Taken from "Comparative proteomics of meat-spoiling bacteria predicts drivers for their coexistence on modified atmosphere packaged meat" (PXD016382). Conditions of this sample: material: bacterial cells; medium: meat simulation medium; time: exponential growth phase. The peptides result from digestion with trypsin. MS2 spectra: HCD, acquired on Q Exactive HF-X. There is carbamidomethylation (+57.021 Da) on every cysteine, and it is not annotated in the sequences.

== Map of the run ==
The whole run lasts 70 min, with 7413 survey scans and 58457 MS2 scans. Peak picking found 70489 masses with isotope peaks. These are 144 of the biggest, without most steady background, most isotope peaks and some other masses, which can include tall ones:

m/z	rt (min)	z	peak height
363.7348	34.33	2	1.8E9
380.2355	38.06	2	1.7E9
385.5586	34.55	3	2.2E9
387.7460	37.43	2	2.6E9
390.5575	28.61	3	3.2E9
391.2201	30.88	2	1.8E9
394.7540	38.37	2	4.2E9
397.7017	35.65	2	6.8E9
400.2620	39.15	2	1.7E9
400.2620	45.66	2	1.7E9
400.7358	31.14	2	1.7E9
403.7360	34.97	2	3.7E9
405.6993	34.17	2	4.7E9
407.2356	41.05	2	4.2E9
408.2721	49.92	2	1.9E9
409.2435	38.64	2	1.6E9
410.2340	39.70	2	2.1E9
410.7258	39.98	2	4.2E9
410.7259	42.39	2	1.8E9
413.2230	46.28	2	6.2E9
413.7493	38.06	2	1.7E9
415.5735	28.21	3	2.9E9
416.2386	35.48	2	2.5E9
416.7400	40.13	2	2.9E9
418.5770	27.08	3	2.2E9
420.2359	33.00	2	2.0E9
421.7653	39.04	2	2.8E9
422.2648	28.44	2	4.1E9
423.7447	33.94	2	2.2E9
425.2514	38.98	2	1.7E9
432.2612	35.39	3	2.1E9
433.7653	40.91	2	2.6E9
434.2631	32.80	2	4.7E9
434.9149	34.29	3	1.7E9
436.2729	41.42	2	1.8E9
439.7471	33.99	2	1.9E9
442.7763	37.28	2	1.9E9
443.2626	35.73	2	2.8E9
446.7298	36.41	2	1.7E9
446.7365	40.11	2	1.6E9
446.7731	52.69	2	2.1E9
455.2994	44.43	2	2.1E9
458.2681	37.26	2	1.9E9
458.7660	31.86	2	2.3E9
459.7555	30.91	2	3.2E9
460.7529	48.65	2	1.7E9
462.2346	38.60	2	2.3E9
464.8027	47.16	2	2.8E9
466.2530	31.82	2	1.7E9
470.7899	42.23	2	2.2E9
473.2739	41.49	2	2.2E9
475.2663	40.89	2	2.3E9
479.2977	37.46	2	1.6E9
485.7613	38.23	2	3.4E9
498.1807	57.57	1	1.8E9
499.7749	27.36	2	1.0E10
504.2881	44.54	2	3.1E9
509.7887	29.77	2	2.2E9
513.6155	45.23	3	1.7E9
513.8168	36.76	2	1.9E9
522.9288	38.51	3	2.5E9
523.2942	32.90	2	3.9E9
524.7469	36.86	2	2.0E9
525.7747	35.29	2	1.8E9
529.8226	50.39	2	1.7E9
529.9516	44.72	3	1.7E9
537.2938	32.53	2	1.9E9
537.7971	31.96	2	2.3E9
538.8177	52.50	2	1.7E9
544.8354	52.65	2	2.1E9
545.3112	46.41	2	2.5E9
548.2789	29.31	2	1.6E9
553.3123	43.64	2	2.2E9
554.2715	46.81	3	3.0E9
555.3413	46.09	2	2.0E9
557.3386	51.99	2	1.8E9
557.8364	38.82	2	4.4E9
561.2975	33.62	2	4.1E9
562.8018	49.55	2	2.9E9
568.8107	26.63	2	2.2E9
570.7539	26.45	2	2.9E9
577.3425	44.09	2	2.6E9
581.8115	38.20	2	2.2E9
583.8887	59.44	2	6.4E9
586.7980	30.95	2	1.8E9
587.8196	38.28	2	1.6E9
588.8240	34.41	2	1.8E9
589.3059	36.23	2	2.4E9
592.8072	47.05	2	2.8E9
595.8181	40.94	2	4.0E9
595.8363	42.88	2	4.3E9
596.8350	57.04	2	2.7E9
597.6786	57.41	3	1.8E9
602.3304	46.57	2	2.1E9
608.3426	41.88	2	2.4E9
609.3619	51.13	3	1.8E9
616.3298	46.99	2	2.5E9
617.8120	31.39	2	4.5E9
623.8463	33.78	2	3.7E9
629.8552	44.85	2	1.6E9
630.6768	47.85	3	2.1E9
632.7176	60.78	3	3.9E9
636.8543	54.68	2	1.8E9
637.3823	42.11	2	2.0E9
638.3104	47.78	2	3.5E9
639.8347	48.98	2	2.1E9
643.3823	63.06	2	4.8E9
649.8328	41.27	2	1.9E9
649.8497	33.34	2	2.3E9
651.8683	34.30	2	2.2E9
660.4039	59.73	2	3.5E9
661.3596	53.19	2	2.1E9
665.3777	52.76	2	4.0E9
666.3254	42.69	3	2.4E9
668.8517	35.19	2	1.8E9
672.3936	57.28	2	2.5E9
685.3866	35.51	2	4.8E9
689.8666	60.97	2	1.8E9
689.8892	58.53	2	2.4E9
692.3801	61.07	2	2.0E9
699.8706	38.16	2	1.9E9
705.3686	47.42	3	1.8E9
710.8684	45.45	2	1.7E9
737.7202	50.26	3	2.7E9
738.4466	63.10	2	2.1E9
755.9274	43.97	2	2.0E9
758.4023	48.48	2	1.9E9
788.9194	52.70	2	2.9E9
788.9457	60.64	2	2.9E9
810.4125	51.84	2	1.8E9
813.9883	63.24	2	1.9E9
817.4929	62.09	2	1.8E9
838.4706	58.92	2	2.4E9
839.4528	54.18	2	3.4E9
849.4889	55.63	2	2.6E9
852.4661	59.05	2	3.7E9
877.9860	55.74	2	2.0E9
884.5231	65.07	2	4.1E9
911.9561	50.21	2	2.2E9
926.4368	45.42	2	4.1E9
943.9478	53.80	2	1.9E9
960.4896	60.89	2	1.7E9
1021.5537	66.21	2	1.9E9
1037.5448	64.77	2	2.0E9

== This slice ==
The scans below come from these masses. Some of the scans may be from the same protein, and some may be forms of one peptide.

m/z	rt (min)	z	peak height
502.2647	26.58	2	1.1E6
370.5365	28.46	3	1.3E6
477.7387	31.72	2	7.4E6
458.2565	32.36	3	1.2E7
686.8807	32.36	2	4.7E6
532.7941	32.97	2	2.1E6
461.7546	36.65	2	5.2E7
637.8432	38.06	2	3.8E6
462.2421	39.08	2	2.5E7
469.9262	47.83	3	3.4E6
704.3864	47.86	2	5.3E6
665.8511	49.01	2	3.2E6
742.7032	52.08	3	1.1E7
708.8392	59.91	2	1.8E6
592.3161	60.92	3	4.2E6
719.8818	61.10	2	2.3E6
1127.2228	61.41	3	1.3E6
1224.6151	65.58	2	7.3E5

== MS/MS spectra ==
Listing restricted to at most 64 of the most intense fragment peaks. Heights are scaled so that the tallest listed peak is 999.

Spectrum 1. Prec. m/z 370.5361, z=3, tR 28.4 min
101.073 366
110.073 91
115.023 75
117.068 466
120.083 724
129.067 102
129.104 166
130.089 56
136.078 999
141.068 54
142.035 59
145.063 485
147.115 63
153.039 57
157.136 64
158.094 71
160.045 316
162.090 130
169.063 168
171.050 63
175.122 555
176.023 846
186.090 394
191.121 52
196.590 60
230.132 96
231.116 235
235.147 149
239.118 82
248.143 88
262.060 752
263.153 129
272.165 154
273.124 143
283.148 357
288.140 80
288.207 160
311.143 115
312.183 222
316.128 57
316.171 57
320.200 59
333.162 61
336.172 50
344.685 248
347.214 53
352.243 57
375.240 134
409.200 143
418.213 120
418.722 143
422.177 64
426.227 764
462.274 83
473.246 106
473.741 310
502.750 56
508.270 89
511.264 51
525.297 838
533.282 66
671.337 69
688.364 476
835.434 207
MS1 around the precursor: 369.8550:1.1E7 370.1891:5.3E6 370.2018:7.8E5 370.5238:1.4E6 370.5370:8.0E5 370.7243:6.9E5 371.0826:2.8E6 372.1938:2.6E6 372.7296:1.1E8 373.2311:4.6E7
Potential peptides:
1. KAFADNSSLR as its M+1 isotope	probable, 90%
Fragment annotation: 120.083 -> immonium F, 158.094 -> y1-NH3, 175.122 -> y1, 288.207 -> y2, 347.214 -> b3, 375.240 -> y3, 462.274 -> y4, 533.282 -> b5

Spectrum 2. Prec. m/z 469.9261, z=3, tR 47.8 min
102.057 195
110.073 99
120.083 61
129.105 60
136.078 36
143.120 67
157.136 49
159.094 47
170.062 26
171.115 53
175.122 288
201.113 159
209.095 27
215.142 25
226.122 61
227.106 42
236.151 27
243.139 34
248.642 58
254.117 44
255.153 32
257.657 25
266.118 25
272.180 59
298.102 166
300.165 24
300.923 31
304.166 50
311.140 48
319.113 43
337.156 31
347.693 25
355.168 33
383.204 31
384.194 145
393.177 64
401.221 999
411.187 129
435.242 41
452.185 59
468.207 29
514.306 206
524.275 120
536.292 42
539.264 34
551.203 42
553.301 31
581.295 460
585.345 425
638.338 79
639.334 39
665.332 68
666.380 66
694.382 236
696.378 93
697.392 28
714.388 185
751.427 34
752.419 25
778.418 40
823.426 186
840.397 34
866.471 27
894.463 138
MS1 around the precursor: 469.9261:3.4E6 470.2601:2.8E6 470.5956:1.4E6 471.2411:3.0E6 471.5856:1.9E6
Potential peptides:
1. HCLIGLEALPER	confident, 99%
Fragment annotation: 102.057 -> immonium E, 110.073 -> immonium H, 143.120 -> internal IG-CO, 171.115 -> internal IG, 175.122 -> y1, 201.113 -> y3++, 209.095 -> internal PE-H2O, 215.142 -> internal LE-CO, 227.106 -> internal PE, 243.139 -> internal LE, 257.657 -> y4++, 298.102 -> b2, 304.166 -> y2, 347.693 -> b6++, 384.194 -> y3-NH3, 393.177 -> b3-H2O, 401.221 -> y3, 411.187 -> b3, 514.306 -> y4, 524.275 -> b4, 553.301 -> a5, 581.295 -> b5, 585.345 -> y5, 694.382 -> b6, 696.378 -> y6-H2O, 714.388 -> y6, 823.426 -> b7, 866.471 -> a8, 894.463 -> b8

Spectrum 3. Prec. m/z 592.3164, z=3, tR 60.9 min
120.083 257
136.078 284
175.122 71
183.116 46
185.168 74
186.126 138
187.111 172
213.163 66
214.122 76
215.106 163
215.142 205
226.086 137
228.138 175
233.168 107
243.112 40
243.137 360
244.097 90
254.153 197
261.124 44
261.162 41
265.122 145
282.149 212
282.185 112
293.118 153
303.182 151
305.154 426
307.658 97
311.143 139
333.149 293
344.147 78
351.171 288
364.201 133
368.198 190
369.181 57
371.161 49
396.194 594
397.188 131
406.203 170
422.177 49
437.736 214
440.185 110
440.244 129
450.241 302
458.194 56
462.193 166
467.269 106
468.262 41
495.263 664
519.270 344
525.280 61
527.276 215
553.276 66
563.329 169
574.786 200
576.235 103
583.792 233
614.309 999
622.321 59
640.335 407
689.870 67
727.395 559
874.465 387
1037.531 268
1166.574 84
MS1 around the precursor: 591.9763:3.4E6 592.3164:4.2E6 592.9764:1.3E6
Potential peptides: not identified

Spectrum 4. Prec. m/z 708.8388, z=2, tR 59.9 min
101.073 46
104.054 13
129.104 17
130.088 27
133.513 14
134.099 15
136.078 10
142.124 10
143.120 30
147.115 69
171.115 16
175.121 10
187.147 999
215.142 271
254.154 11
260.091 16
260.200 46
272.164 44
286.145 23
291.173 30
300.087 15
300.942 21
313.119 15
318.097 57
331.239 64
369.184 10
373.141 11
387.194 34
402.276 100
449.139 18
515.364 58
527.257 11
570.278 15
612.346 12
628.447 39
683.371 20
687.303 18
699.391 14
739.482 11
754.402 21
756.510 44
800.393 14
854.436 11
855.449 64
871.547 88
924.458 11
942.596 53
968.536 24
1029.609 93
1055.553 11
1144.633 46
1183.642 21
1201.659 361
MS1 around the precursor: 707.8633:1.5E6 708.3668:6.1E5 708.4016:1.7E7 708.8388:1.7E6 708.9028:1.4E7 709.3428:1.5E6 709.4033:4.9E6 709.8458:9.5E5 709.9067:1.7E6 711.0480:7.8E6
Potential peptides:
1. DSDMITALMTYR	probable, 90%
Fragment annotation: 104.054 -> immonium M, 136.078 -> immonium Y, 175.121 -> y1, 300.087 -> b3-H2O, 318.097 -> b3, 449.139 -> b4, 570.278 -> y4, 754.402 -> y6, 855.449 -> y7, 968.536 -> y8

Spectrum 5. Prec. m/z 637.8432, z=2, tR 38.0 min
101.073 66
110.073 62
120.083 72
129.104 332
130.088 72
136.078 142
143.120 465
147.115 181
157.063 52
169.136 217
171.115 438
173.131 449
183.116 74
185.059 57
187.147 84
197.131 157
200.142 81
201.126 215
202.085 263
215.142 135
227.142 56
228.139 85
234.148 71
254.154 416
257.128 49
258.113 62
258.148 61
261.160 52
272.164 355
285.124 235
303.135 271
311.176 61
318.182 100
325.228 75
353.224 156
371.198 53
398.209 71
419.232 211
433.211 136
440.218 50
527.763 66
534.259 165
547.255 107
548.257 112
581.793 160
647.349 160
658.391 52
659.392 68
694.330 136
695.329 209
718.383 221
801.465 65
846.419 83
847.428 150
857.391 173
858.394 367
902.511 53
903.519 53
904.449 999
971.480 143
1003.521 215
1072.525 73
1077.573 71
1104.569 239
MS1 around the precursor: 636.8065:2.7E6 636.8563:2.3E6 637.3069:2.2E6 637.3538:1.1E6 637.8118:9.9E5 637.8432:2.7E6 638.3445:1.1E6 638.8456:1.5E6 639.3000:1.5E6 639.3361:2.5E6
Potential peptides:
1. AVTVGEAIDGGASK	confident, 99%
Fragment annotation: 129.104 -> y1-H2O, 130.088 -> y1-NH3, 143.120 -> a2, 147.115 -> y1, 171.115 -> b2, 173.131 -> internal VT-CO, 183.116 -> internal VT-H2O, 201.126 -> internal VT, 234.148 -> y2, 254.154 -> b3-H2O, 258.113 -> internal GEA, 258.148 -> internal TVG, 272.164 -> b3, 353.224 -> b4-H2O, 371.198 -> internal GEAI, 419.232 -> y5, 534.259 -> y6, 647.349 -> y7, 718.383 -> y8, 847.428 -> y9, 904.449 -> y10, 1003.521 -> y11, 1104.569 -> y12

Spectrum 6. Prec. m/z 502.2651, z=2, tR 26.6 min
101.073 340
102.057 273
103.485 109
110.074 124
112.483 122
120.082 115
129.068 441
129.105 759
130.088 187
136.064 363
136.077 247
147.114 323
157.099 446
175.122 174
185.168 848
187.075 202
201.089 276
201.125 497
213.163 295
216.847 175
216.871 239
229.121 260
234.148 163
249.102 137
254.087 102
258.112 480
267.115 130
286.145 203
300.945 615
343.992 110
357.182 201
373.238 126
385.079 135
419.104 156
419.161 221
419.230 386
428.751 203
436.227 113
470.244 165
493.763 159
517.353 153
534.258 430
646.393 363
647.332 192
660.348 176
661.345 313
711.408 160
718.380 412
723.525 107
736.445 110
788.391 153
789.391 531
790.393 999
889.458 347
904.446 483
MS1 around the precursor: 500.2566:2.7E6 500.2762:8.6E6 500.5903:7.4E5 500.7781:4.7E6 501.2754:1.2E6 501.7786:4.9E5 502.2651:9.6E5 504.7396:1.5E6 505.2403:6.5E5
Relative to scan 5, this peptide measures about 271.16 Da lighter. Shared peaks include that scan's y1, y2, y5, y6, y8 and y10.
Potential peptides:
1. VGEAIDGGASK	confident, 99%
Fragment annotation: 102.057 -> immonium E, 129.105 -> a2, 130.088 -> y1-NH3, 147.114 -> y1, 157.099 -> b2, 234.148 -> y2, 258.112 -> internal GEA, 286.145 -> b3, 357.182 -> b4, 419.230 -> y5, 534.258 -> y6, 718.380 -> y8, 904.446 -> y10

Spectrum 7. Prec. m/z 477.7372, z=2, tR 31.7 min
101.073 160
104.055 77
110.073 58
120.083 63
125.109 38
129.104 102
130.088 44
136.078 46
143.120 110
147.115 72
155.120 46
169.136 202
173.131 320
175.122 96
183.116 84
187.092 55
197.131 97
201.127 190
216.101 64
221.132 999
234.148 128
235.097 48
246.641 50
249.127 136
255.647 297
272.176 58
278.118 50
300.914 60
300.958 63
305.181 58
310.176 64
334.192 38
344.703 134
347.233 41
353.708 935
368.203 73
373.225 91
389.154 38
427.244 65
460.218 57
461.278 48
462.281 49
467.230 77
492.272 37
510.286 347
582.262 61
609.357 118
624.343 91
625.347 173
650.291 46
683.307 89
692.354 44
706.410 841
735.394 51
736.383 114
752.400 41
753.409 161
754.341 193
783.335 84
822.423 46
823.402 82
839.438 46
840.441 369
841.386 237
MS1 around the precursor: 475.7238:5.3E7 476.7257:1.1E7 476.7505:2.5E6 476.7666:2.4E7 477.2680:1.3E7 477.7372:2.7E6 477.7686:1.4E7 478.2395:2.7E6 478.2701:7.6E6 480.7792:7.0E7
Potential peptides:
1. LSATDYER	probable, 90%
Fragment annotation: 136.078 -> immonium Y, 173.131 -> a2, 175.122 -> y1, 183.116 -> b2-H2O, 201.127 -> b2, 467.230 -> y3, 582.262 -> y4, 683.307 -> y5, 754.341 -> y6, 841.386 -> y7
Another precursor seems to contribute: TFPVHTPR (2+, m/z 477.77): 249.127 -> b2, 272.176 -> y2, 373.225 -> y3, 510.286 -> y4, 609.357 -> y5, 706.410 -> y6

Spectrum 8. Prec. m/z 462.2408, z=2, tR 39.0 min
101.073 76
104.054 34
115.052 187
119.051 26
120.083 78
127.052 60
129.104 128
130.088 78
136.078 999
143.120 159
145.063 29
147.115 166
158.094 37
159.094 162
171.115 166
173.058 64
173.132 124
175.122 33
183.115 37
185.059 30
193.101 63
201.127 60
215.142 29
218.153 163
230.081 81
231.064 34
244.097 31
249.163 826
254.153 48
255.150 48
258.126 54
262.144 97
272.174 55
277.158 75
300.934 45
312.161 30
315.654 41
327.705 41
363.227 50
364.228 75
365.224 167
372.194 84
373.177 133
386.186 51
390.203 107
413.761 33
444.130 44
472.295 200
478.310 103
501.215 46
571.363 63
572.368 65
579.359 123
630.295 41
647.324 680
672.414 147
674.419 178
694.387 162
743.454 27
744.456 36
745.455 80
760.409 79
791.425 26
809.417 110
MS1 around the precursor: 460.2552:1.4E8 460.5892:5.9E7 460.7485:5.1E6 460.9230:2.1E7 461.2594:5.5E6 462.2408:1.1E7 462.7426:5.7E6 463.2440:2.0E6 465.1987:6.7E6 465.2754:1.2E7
Potential peptides:
1. YIWAQDK	probable, 90%
Fragment annotation: 101.073 -> immonium Q, 129.104 -> y1-H2O, 130.088 -> y1-NH3, 136.078 -> immonium Y, 147.115 -> y1, 159.094 -> immonium W, 244.097 -> internal QD, 249.163 -> a2, 258.126 -> internal WA, 262.144 -> y2, 277.158 -> b2, 315.654 -> y5-NH3++, 372.194 -> y3-H2O, 373.177 -> y3-NH3, 386.186 -> internal WAQ, 390.203 -> y3, 501.215 -> internal WAQD, 630.295 -> y5-NH3, 647.324 -> y5, 760.409 -> y6
Another precursor seems to contribute: GGDDTLFAK (2+, m/z 462.23): 115.052 -> b2, 218.153 -> y2, 230.081 -> b3, 365.224 -> y3, 478.310 -> y4, 579.359 -> y5, 694.387 -> y6, 809.417 -> y7

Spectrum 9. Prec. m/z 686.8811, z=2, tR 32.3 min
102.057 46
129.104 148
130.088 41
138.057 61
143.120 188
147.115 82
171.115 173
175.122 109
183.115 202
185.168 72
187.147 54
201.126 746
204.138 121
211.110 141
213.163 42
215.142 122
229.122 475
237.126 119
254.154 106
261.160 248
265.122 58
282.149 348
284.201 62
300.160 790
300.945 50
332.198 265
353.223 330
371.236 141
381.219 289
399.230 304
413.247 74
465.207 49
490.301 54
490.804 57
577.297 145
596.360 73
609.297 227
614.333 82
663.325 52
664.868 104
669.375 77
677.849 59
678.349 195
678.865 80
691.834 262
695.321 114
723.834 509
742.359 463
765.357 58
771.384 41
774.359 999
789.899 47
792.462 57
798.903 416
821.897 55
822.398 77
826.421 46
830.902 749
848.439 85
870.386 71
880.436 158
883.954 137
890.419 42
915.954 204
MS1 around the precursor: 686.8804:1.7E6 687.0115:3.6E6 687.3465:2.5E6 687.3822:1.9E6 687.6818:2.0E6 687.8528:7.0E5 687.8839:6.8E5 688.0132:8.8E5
Potential peptides:
1. TYEAVGRPLPNR	probable, 90%
Fragment annotation: 102.057 -> immonium E, 175.122 -> y1, 237.126 -> a2, 265.122 -> b2, 465.207 -> b4, 490.301 -> y9++, 490.804 -> y9++ 13C, 596.360 -> y5, 792.462 -> y7-NH3

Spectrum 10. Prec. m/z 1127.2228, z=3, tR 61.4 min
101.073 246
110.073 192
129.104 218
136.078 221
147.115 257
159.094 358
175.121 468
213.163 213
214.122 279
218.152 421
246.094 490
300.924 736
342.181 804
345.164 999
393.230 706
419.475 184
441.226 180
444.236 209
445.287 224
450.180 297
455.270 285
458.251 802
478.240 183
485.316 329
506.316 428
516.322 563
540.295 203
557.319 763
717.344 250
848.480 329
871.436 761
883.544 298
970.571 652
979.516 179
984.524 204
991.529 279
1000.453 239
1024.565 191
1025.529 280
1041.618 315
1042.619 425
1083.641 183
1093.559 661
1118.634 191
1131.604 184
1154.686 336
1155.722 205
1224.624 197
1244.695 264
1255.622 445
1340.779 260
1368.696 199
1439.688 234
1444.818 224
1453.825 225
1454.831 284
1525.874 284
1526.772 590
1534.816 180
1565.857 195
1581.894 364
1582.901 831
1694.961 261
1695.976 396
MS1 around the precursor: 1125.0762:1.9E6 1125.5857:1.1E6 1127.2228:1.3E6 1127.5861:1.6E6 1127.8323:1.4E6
Potential peptides:
1. WPHEFPLSVWQTGSGTQTNMNMNEVIAFR as its M+2 isotope	possible, 60%
Fragment annotation: 101.073 -> immonium Q, 110.073 -> immonium H, 159.094 -> immonium W, 175.121 -> y1, 393.230 -> y3, 506.316 -> y4, 848.480 -> y7, 979.516 -> y8, 1093.559 -> b9, 1439.688 -> y12

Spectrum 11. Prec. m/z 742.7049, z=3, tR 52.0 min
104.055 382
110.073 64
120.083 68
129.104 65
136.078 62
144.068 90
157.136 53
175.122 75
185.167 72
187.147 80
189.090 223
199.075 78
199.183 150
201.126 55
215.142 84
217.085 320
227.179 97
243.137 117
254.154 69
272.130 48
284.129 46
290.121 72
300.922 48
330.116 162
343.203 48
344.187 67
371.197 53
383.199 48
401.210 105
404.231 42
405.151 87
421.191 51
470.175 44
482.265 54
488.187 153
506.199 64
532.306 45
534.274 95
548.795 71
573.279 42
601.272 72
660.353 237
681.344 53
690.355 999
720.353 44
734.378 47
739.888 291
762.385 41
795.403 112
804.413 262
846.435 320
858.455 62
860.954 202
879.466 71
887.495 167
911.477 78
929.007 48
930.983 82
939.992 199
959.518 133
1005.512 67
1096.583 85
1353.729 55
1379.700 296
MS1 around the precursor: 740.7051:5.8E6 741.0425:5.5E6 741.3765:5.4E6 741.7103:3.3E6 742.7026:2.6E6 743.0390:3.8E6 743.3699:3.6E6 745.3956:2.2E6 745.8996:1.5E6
Potential peptides:
1. DTMGTIEVPADHLWGAQTQR	confident, 99%
Fragment annotation: 104.055 -> immonium M, 110.073 -> immonium H, 175.122 -> y1, 187.147 -> internal TI-CO, 189.090 -> a2, 199.075 -> b2-H2O, 215.142 -> internal TI, 217.085 -> b2, 243.137 -> internal IE, 284.129 -> internal PAD, 290.121 -> internal TMG, 330.116 -> b3-H2O, 344.187 -> internal TIE, 383.199 -> internal VPAD, 401.210 -> internal GTIE, 404.231 -> y3, 405.151 -> b4, 421.191 -> internal PADH, 488.187 -> b5-H2O, 506.199 -> b5, 534.274 -> internal PADHL, 548.795 -> y9++, 601.272 -> b6-H2O, 660.353 -> y6, 681.344 -> y12-H2O++, 690.355 -> y12++, 720.353 -> internal PADHLW, 739.888 -> y13++, 795.403 -> y14-H2O++, 804.413 -> y14++, 846.435 -> y7, 860.954 -> y15++, 911.477 -> y16++, 930.983 -> y17-H2O++, 939.992 -> y17++, 959.518 -> y8, 1005.512 -> y18++, 1096.583 -> y9, 1379.700 -> y12

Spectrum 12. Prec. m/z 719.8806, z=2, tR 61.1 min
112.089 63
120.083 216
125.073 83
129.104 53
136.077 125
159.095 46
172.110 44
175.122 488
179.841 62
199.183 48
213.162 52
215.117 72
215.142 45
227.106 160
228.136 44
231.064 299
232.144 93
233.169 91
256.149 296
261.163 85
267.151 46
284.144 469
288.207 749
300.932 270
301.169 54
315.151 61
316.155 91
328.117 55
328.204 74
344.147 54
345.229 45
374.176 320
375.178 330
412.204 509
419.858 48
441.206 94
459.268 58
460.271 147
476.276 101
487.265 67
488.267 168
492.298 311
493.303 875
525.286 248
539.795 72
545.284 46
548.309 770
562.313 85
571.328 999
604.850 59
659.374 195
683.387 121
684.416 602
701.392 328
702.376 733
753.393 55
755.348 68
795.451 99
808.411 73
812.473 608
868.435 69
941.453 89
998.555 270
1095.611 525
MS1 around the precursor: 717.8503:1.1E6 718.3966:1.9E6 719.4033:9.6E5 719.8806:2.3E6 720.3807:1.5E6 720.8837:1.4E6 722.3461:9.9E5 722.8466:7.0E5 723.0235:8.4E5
Potential peptides:
1. N[+0.9840]DLPWQLPADLR	confident, 98%
Fragment annotation: 112.089 -> immonium R-NH3, 159.095 -> immonium W, 175.122 -> y1, 231.064 -> b2, 256.149 -> internal PW-CO, 284.144 -> internal PW, 288.207 -> y2, 315.151 -> internal WQ, 316.155 -> a3, 344.147 -> b3, 412.204 -> internal PWQ, 441.206 -> b4, 525.286 -> internal LPWQ, 539.795 -> y9-NH3++, 548.309 -> y9++, 571.328 -> y5, 604.850 -> y10++, 684.416 -> y6, 755.348 -> b6, 795.451 -> y7-NH3, 812.473 -> y7, 868.435 -> b7, 998.555 -> y8, 1095.611 -> y9

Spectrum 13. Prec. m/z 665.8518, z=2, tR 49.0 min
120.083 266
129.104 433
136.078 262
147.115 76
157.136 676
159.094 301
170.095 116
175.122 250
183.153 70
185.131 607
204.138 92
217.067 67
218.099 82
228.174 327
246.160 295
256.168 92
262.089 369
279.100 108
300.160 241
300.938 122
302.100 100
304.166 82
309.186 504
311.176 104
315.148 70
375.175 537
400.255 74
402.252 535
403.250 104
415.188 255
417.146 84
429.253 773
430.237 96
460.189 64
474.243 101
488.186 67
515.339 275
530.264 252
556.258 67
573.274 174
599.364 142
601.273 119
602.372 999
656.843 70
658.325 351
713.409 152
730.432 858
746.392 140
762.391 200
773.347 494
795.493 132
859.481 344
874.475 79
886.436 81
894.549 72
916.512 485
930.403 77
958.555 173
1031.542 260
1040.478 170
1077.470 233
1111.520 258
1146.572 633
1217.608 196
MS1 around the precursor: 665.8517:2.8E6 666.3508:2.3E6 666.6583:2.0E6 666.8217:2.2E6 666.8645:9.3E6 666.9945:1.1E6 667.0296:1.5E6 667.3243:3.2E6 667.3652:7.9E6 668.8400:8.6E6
Potential peptides:
1. LADDWQSLGVAR	confident, 99%
Fragment annotation: 157.136 -> a2, 159.094 -> immonium W, 175.122 -> y1, 185.131 -> b2, 246.160 -> y2, 300.160 -> b3, 315.148 -> internal WQ, 402.252 -> y4, 415.188 -> b4, 417.146 -> internal DDW, 488.186 -> internal ADDW, 515.339 -> y5, 573.274 -> a5, 601.273 -> b5, 602.372 -> y6, 656.843 -> parent-H2O++, 713.409 -> y7-NH3, 730.432 -> y7, 916.512 -> y8, 1031.542 -> y9, 1146.572 -> y10, 1217.608 -> y11
Another precursor seems to contribute: KGFAEASAYDAIDGAPEER (3+, m/z 666.32): 304.166 -> y2, 530.264 -> y4, 658.325 -> y6, 762.391 -> b8, 886.436 -> y8, 1040.478 -> b10, 1111.520 -> b11

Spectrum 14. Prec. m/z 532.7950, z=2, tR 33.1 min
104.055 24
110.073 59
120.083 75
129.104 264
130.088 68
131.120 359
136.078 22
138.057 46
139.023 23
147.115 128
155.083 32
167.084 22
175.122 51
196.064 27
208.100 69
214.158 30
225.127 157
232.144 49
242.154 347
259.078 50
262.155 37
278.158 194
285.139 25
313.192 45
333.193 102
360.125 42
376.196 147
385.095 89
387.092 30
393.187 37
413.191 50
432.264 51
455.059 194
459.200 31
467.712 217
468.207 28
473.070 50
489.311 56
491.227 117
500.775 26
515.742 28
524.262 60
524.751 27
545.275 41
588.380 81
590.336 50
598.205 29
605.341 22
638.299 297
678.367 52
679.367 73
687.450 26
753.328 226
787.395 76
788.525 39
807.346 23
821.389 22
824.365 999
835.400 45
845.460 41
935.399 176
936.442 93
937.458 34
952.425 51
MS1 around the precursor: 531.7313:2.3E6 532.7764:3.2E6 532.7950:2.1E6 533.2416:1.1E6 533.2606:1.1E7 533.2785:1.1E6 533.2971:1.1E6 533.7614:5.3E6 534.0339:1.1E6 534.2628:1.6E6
Potential peptides:
1. EM[+15.9949]TVVLTQK	probable, 90%
Fragment annotation: 104.055 -> immonium M, 130.088 -> y1-NH3, 147.115 -> y1, 259.078 -> b2-H2O, 360.125 -> b3-H2O, 489.311 -> y4, 588.380 -> y5, 687.450 -> y6

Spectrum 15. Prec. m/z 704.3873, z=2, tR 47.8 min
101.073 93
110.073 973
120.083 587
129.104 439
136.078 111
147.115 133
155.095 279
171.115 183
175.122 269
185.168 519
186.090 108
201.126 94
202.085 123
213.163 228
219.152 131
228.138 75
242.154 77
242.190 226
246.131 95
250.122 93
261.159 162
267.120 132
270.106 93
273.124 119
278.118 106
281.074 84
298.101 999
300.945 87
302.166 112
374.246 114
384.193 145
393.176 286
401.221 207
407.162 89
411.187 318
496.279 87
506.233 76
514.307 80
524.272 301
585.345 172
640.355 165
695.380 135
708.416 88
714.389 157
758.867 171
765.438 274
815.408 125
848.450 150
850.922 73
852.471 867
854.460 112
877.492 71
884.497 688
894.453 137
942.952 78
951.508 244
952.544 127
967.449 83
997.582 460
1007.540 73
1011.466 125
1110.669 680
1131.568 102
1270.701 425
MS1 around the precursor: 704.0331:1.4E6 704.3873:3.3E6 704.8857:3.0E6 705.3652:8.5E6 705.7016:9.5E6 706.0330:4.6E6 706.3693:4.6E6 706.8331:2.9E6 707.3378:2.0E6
Same neutral mass as scan 2, in a different charge state and at about the same time. Recurring here: scan 2's b2, b3, b4, y1, y3, y4, y5 and y6.
Potential peptides:
1. HCLIGLEALPER	confident, 99%
Fragment annotation: 110.073 -> immonium H, 171.115 -> internal IG, 175.122 -> y1, 270.106 -> a2, 298.101 -> b2, 384.193 -> y3-NH3, 393.176 -> b3-H2O, 401.221 -> y3, 411.187 -> b3, 496.279 -> a4, 514.307 -> y4, 524.272 -> b4, 585.345 -> y5, 695.380 -> parent-H2O++, 714.389 -> y6, 884.497 -> y8, 997.582 -> y9, 1007.540 -> b9, 1110.669 -> y10, 1270.701 -> y11

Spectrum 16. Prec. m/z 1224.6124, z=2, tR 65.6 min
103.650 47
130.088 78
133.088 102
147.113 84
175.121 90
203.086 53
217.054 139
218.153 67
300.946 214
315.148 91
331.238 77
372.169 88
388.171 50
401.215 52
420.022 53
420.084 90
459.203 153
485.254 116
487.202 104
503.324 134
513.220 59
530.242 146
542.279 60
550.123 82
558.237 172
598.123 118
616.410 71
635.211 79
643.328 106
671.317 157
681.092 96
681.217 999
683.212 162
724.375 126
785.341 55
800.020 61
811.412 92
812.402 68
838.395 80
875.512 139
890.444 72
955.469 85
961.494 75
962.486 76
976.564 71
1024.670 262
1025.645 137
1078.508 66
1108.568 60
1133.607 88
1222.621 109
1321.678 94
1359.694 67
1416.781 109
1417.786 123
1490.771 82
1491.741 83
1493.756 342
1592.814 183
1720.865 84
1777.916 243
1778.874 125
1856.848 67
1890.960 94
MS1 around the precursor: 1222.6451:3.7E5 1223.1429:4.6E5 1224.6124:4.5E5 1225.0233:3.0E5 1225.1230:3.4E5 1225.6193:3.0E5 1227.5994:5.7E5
Potential peptides:
1. ADGGWALGGAVGDVDMTGMAITALAK	confident, 99%
Fragment annotation: 130.088 -> y1-NH3, 147.113 -> y1, 218.153 -> y2, 315.148 -> internal GWA, 331.238 -> y3, 372.169 -> internal GGWA, 459.203 -> a5, 487.202 -> b5, 503.324 -> y5, 530.242 -> a6, 558.237 -> b6, 616.410 -> y6, 643.328 -> a7, 671.317 -> b7, 838.395 -> b10-H2O, 875.512 -> y9, 955.469 -> b11, 976.564 -> y10, 1222.621 -> y12, 1321.678 -> y13, 1493.756 -> y15, 1592.814 -> y16, 1720.865 -> y18, 1777.916 -> y19, 1890.960 -> y20

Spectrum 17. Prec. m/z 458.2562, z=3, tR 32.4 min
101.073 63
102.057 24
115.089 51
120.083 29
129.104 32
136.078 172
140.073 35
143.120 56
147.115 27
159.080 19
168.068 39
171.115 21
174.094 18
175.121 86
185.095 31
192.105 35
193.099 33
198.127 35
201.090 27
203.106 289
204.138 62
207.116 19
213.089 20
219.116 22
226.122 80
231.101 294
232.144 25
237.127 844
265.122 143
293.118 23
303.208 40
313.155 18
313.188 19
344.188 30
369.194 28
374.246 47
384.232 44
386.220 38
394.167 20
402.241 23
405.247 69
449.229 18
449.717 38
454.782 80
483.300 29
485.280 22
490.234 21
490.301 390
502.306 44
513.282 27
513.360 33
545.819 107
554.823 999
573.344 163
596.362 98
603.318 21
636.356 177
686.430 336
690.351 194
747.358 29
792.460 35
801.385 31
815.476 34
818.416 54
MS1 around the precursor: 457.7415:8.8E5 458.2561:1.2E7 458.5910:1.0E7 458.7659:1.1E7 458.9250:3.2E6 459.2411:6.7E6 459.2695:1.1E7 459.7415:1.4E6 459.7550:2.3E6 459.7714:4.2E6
Same neutral mass as scan 9, in a different charge state and at about the same time. The peaks in common include scan 9's b2, y1, y5 and y9++.
Potential peptides:
1. TYEAVGRPLPNR	confident, 99%
Fragment annotation: 102.057 -> immonium E, 136.078 -> immonium Y, 143.120 -> internal AV-CO, 171.115 -> internal AV, 175.121 -> y1, 201.090 -> internal EA, 237.127 -> a2, 265.122 -> b2, 293.118 -> internal YE, 369.194 -> y3-NH3, 386.220 -> y3, 394.167 -> b3, 405.247 -> y7++, 454.782 -> y8++, 490.301 -> y9++, 545.819 -> y10-H2O++, 554.823 -> y10++, 596.362 -> y5, 636.356 -> y11++, 792.460 -> y7-NH3

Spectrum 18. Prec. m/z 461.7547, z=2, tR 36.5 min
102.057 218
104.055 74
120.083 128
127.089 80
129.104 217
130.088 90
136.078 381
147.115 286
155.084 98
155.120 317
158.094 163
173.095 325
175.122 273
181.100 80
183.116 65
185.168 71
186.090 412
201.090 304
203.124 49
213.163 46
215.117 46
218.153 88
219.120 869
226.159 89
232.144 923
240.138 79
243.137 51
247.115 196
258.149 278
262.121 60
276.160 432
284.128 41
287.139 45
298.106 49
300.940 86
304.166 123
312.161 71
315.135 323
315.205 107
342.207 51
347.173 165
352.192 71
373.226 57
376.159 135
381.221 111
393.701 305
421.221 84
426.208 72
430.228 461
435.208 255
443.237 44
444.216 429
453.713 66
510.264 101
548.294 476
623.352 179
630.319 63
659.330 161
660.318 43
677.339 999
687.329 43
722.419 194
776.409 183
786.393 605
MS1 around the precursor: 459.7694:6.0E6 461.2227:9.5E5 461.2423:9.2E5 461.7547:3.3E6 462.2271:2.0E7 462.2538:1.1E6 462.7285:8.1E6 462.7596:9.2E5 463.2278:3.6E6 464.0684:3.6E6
Potential peptides:
1. AEVLEYAK	confident, 99%
Fragment annotation: 102.057 -> immonium E, 129.104 -> y1-H2O, 130.088 -> y1-NH3, 136.078 -> immonium Y, 147.115 -> y1, 173.095 -> a2, 201.090 -> b2, 218.153 -> y2, 381.221 -> y3, 510.264 -> y4, 623.352 -> y5, 722.419 -> y6
Another precursor seems to contribute: M[+15.9949]VELMER (2+, m/z 462.23): 175.122 -> y1, 247.115 -> b2, 304.166 -> y2, 376.159 -> b3, 435.208 -> y3, 548.294 -> y4, 677.339 -> y5, 776.409 -> y6

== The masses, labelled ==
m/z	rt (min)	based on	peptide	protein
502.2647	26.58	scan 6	VGEAIDGGASK	Cell wall protein (A0A1D2LPM3)
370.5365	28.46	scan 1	KAFADNSSLR as its M+1 isotope	fumC
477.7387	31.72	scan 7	LSATDYER	Cell wall protein (A0A1D2LPM3)
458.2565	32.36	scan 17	TYEAVGRPLPNR	dfrA
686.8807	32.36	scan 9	TYEAVGRPLPNR	dfrA
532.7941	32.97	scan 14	EM[+15.9949]TVVLTQK	fumC
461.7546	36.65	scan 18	AEVLEYAK	dfrA
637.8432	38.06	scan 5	AVTVGEAIDGGASK	Cell wall protein (A0A1D2LPM3)
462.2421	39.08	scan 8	YIWAQDK	dfrA
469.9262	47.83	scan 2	HCLIGLEALPER	fumC
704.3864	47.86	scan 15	HCLIGLEALPER	fumC
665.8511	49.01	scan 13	LADDWQSLGVAR	Cell wall protein (A0A1D2LPM3)
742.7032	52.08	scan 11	DTMGTIEVPADHLWGAQTQR	fumC
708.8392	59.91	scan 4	DSDMITALMTYR	Cell wall protein (A0A1D2LPM3)
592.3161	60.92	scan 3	unlabelled	-
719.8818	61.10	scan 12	N[+0.9840]DLPWQLPADLR	dfrA
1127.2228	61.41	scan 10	WPHEFPLSVWQTGSGTQTNMNMNEVIAFR as its M+2 isotope (uncertain)	fumC, if the peptide is right
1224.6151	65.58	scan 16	ADGGWALGGAVGDVDMTGMAITALAK	Cell wall protein (A0A1D2LPM3)

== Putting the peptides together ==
- Scans 1, 2, 11, 14 and 15: 4 peptides of Fumarate hydratase class II (fumC, A0A2X0QJE4). These scans cover residues 8-27, 160-168, 380-391 and 421-430 of its 461 residues. Scan 10 may belong here too.
- Scans 4, 5, 6, 7, 13 and 16: 6 peptides of Cell wall protein (CNY62_07705, A0A1D2LPM3). These scans cover residues 31-44, 51-62, 89-96, 172-197 and 258-269 of its 498 residues.
- Scans 8, 9, 12, 17 and 18: 4 peptides of Dihydrofolate reductase (dfrA, A0A1D2KV79). These scans cover residues 4-10, 18-29, 46-57 and 80-87 of its 161 residues.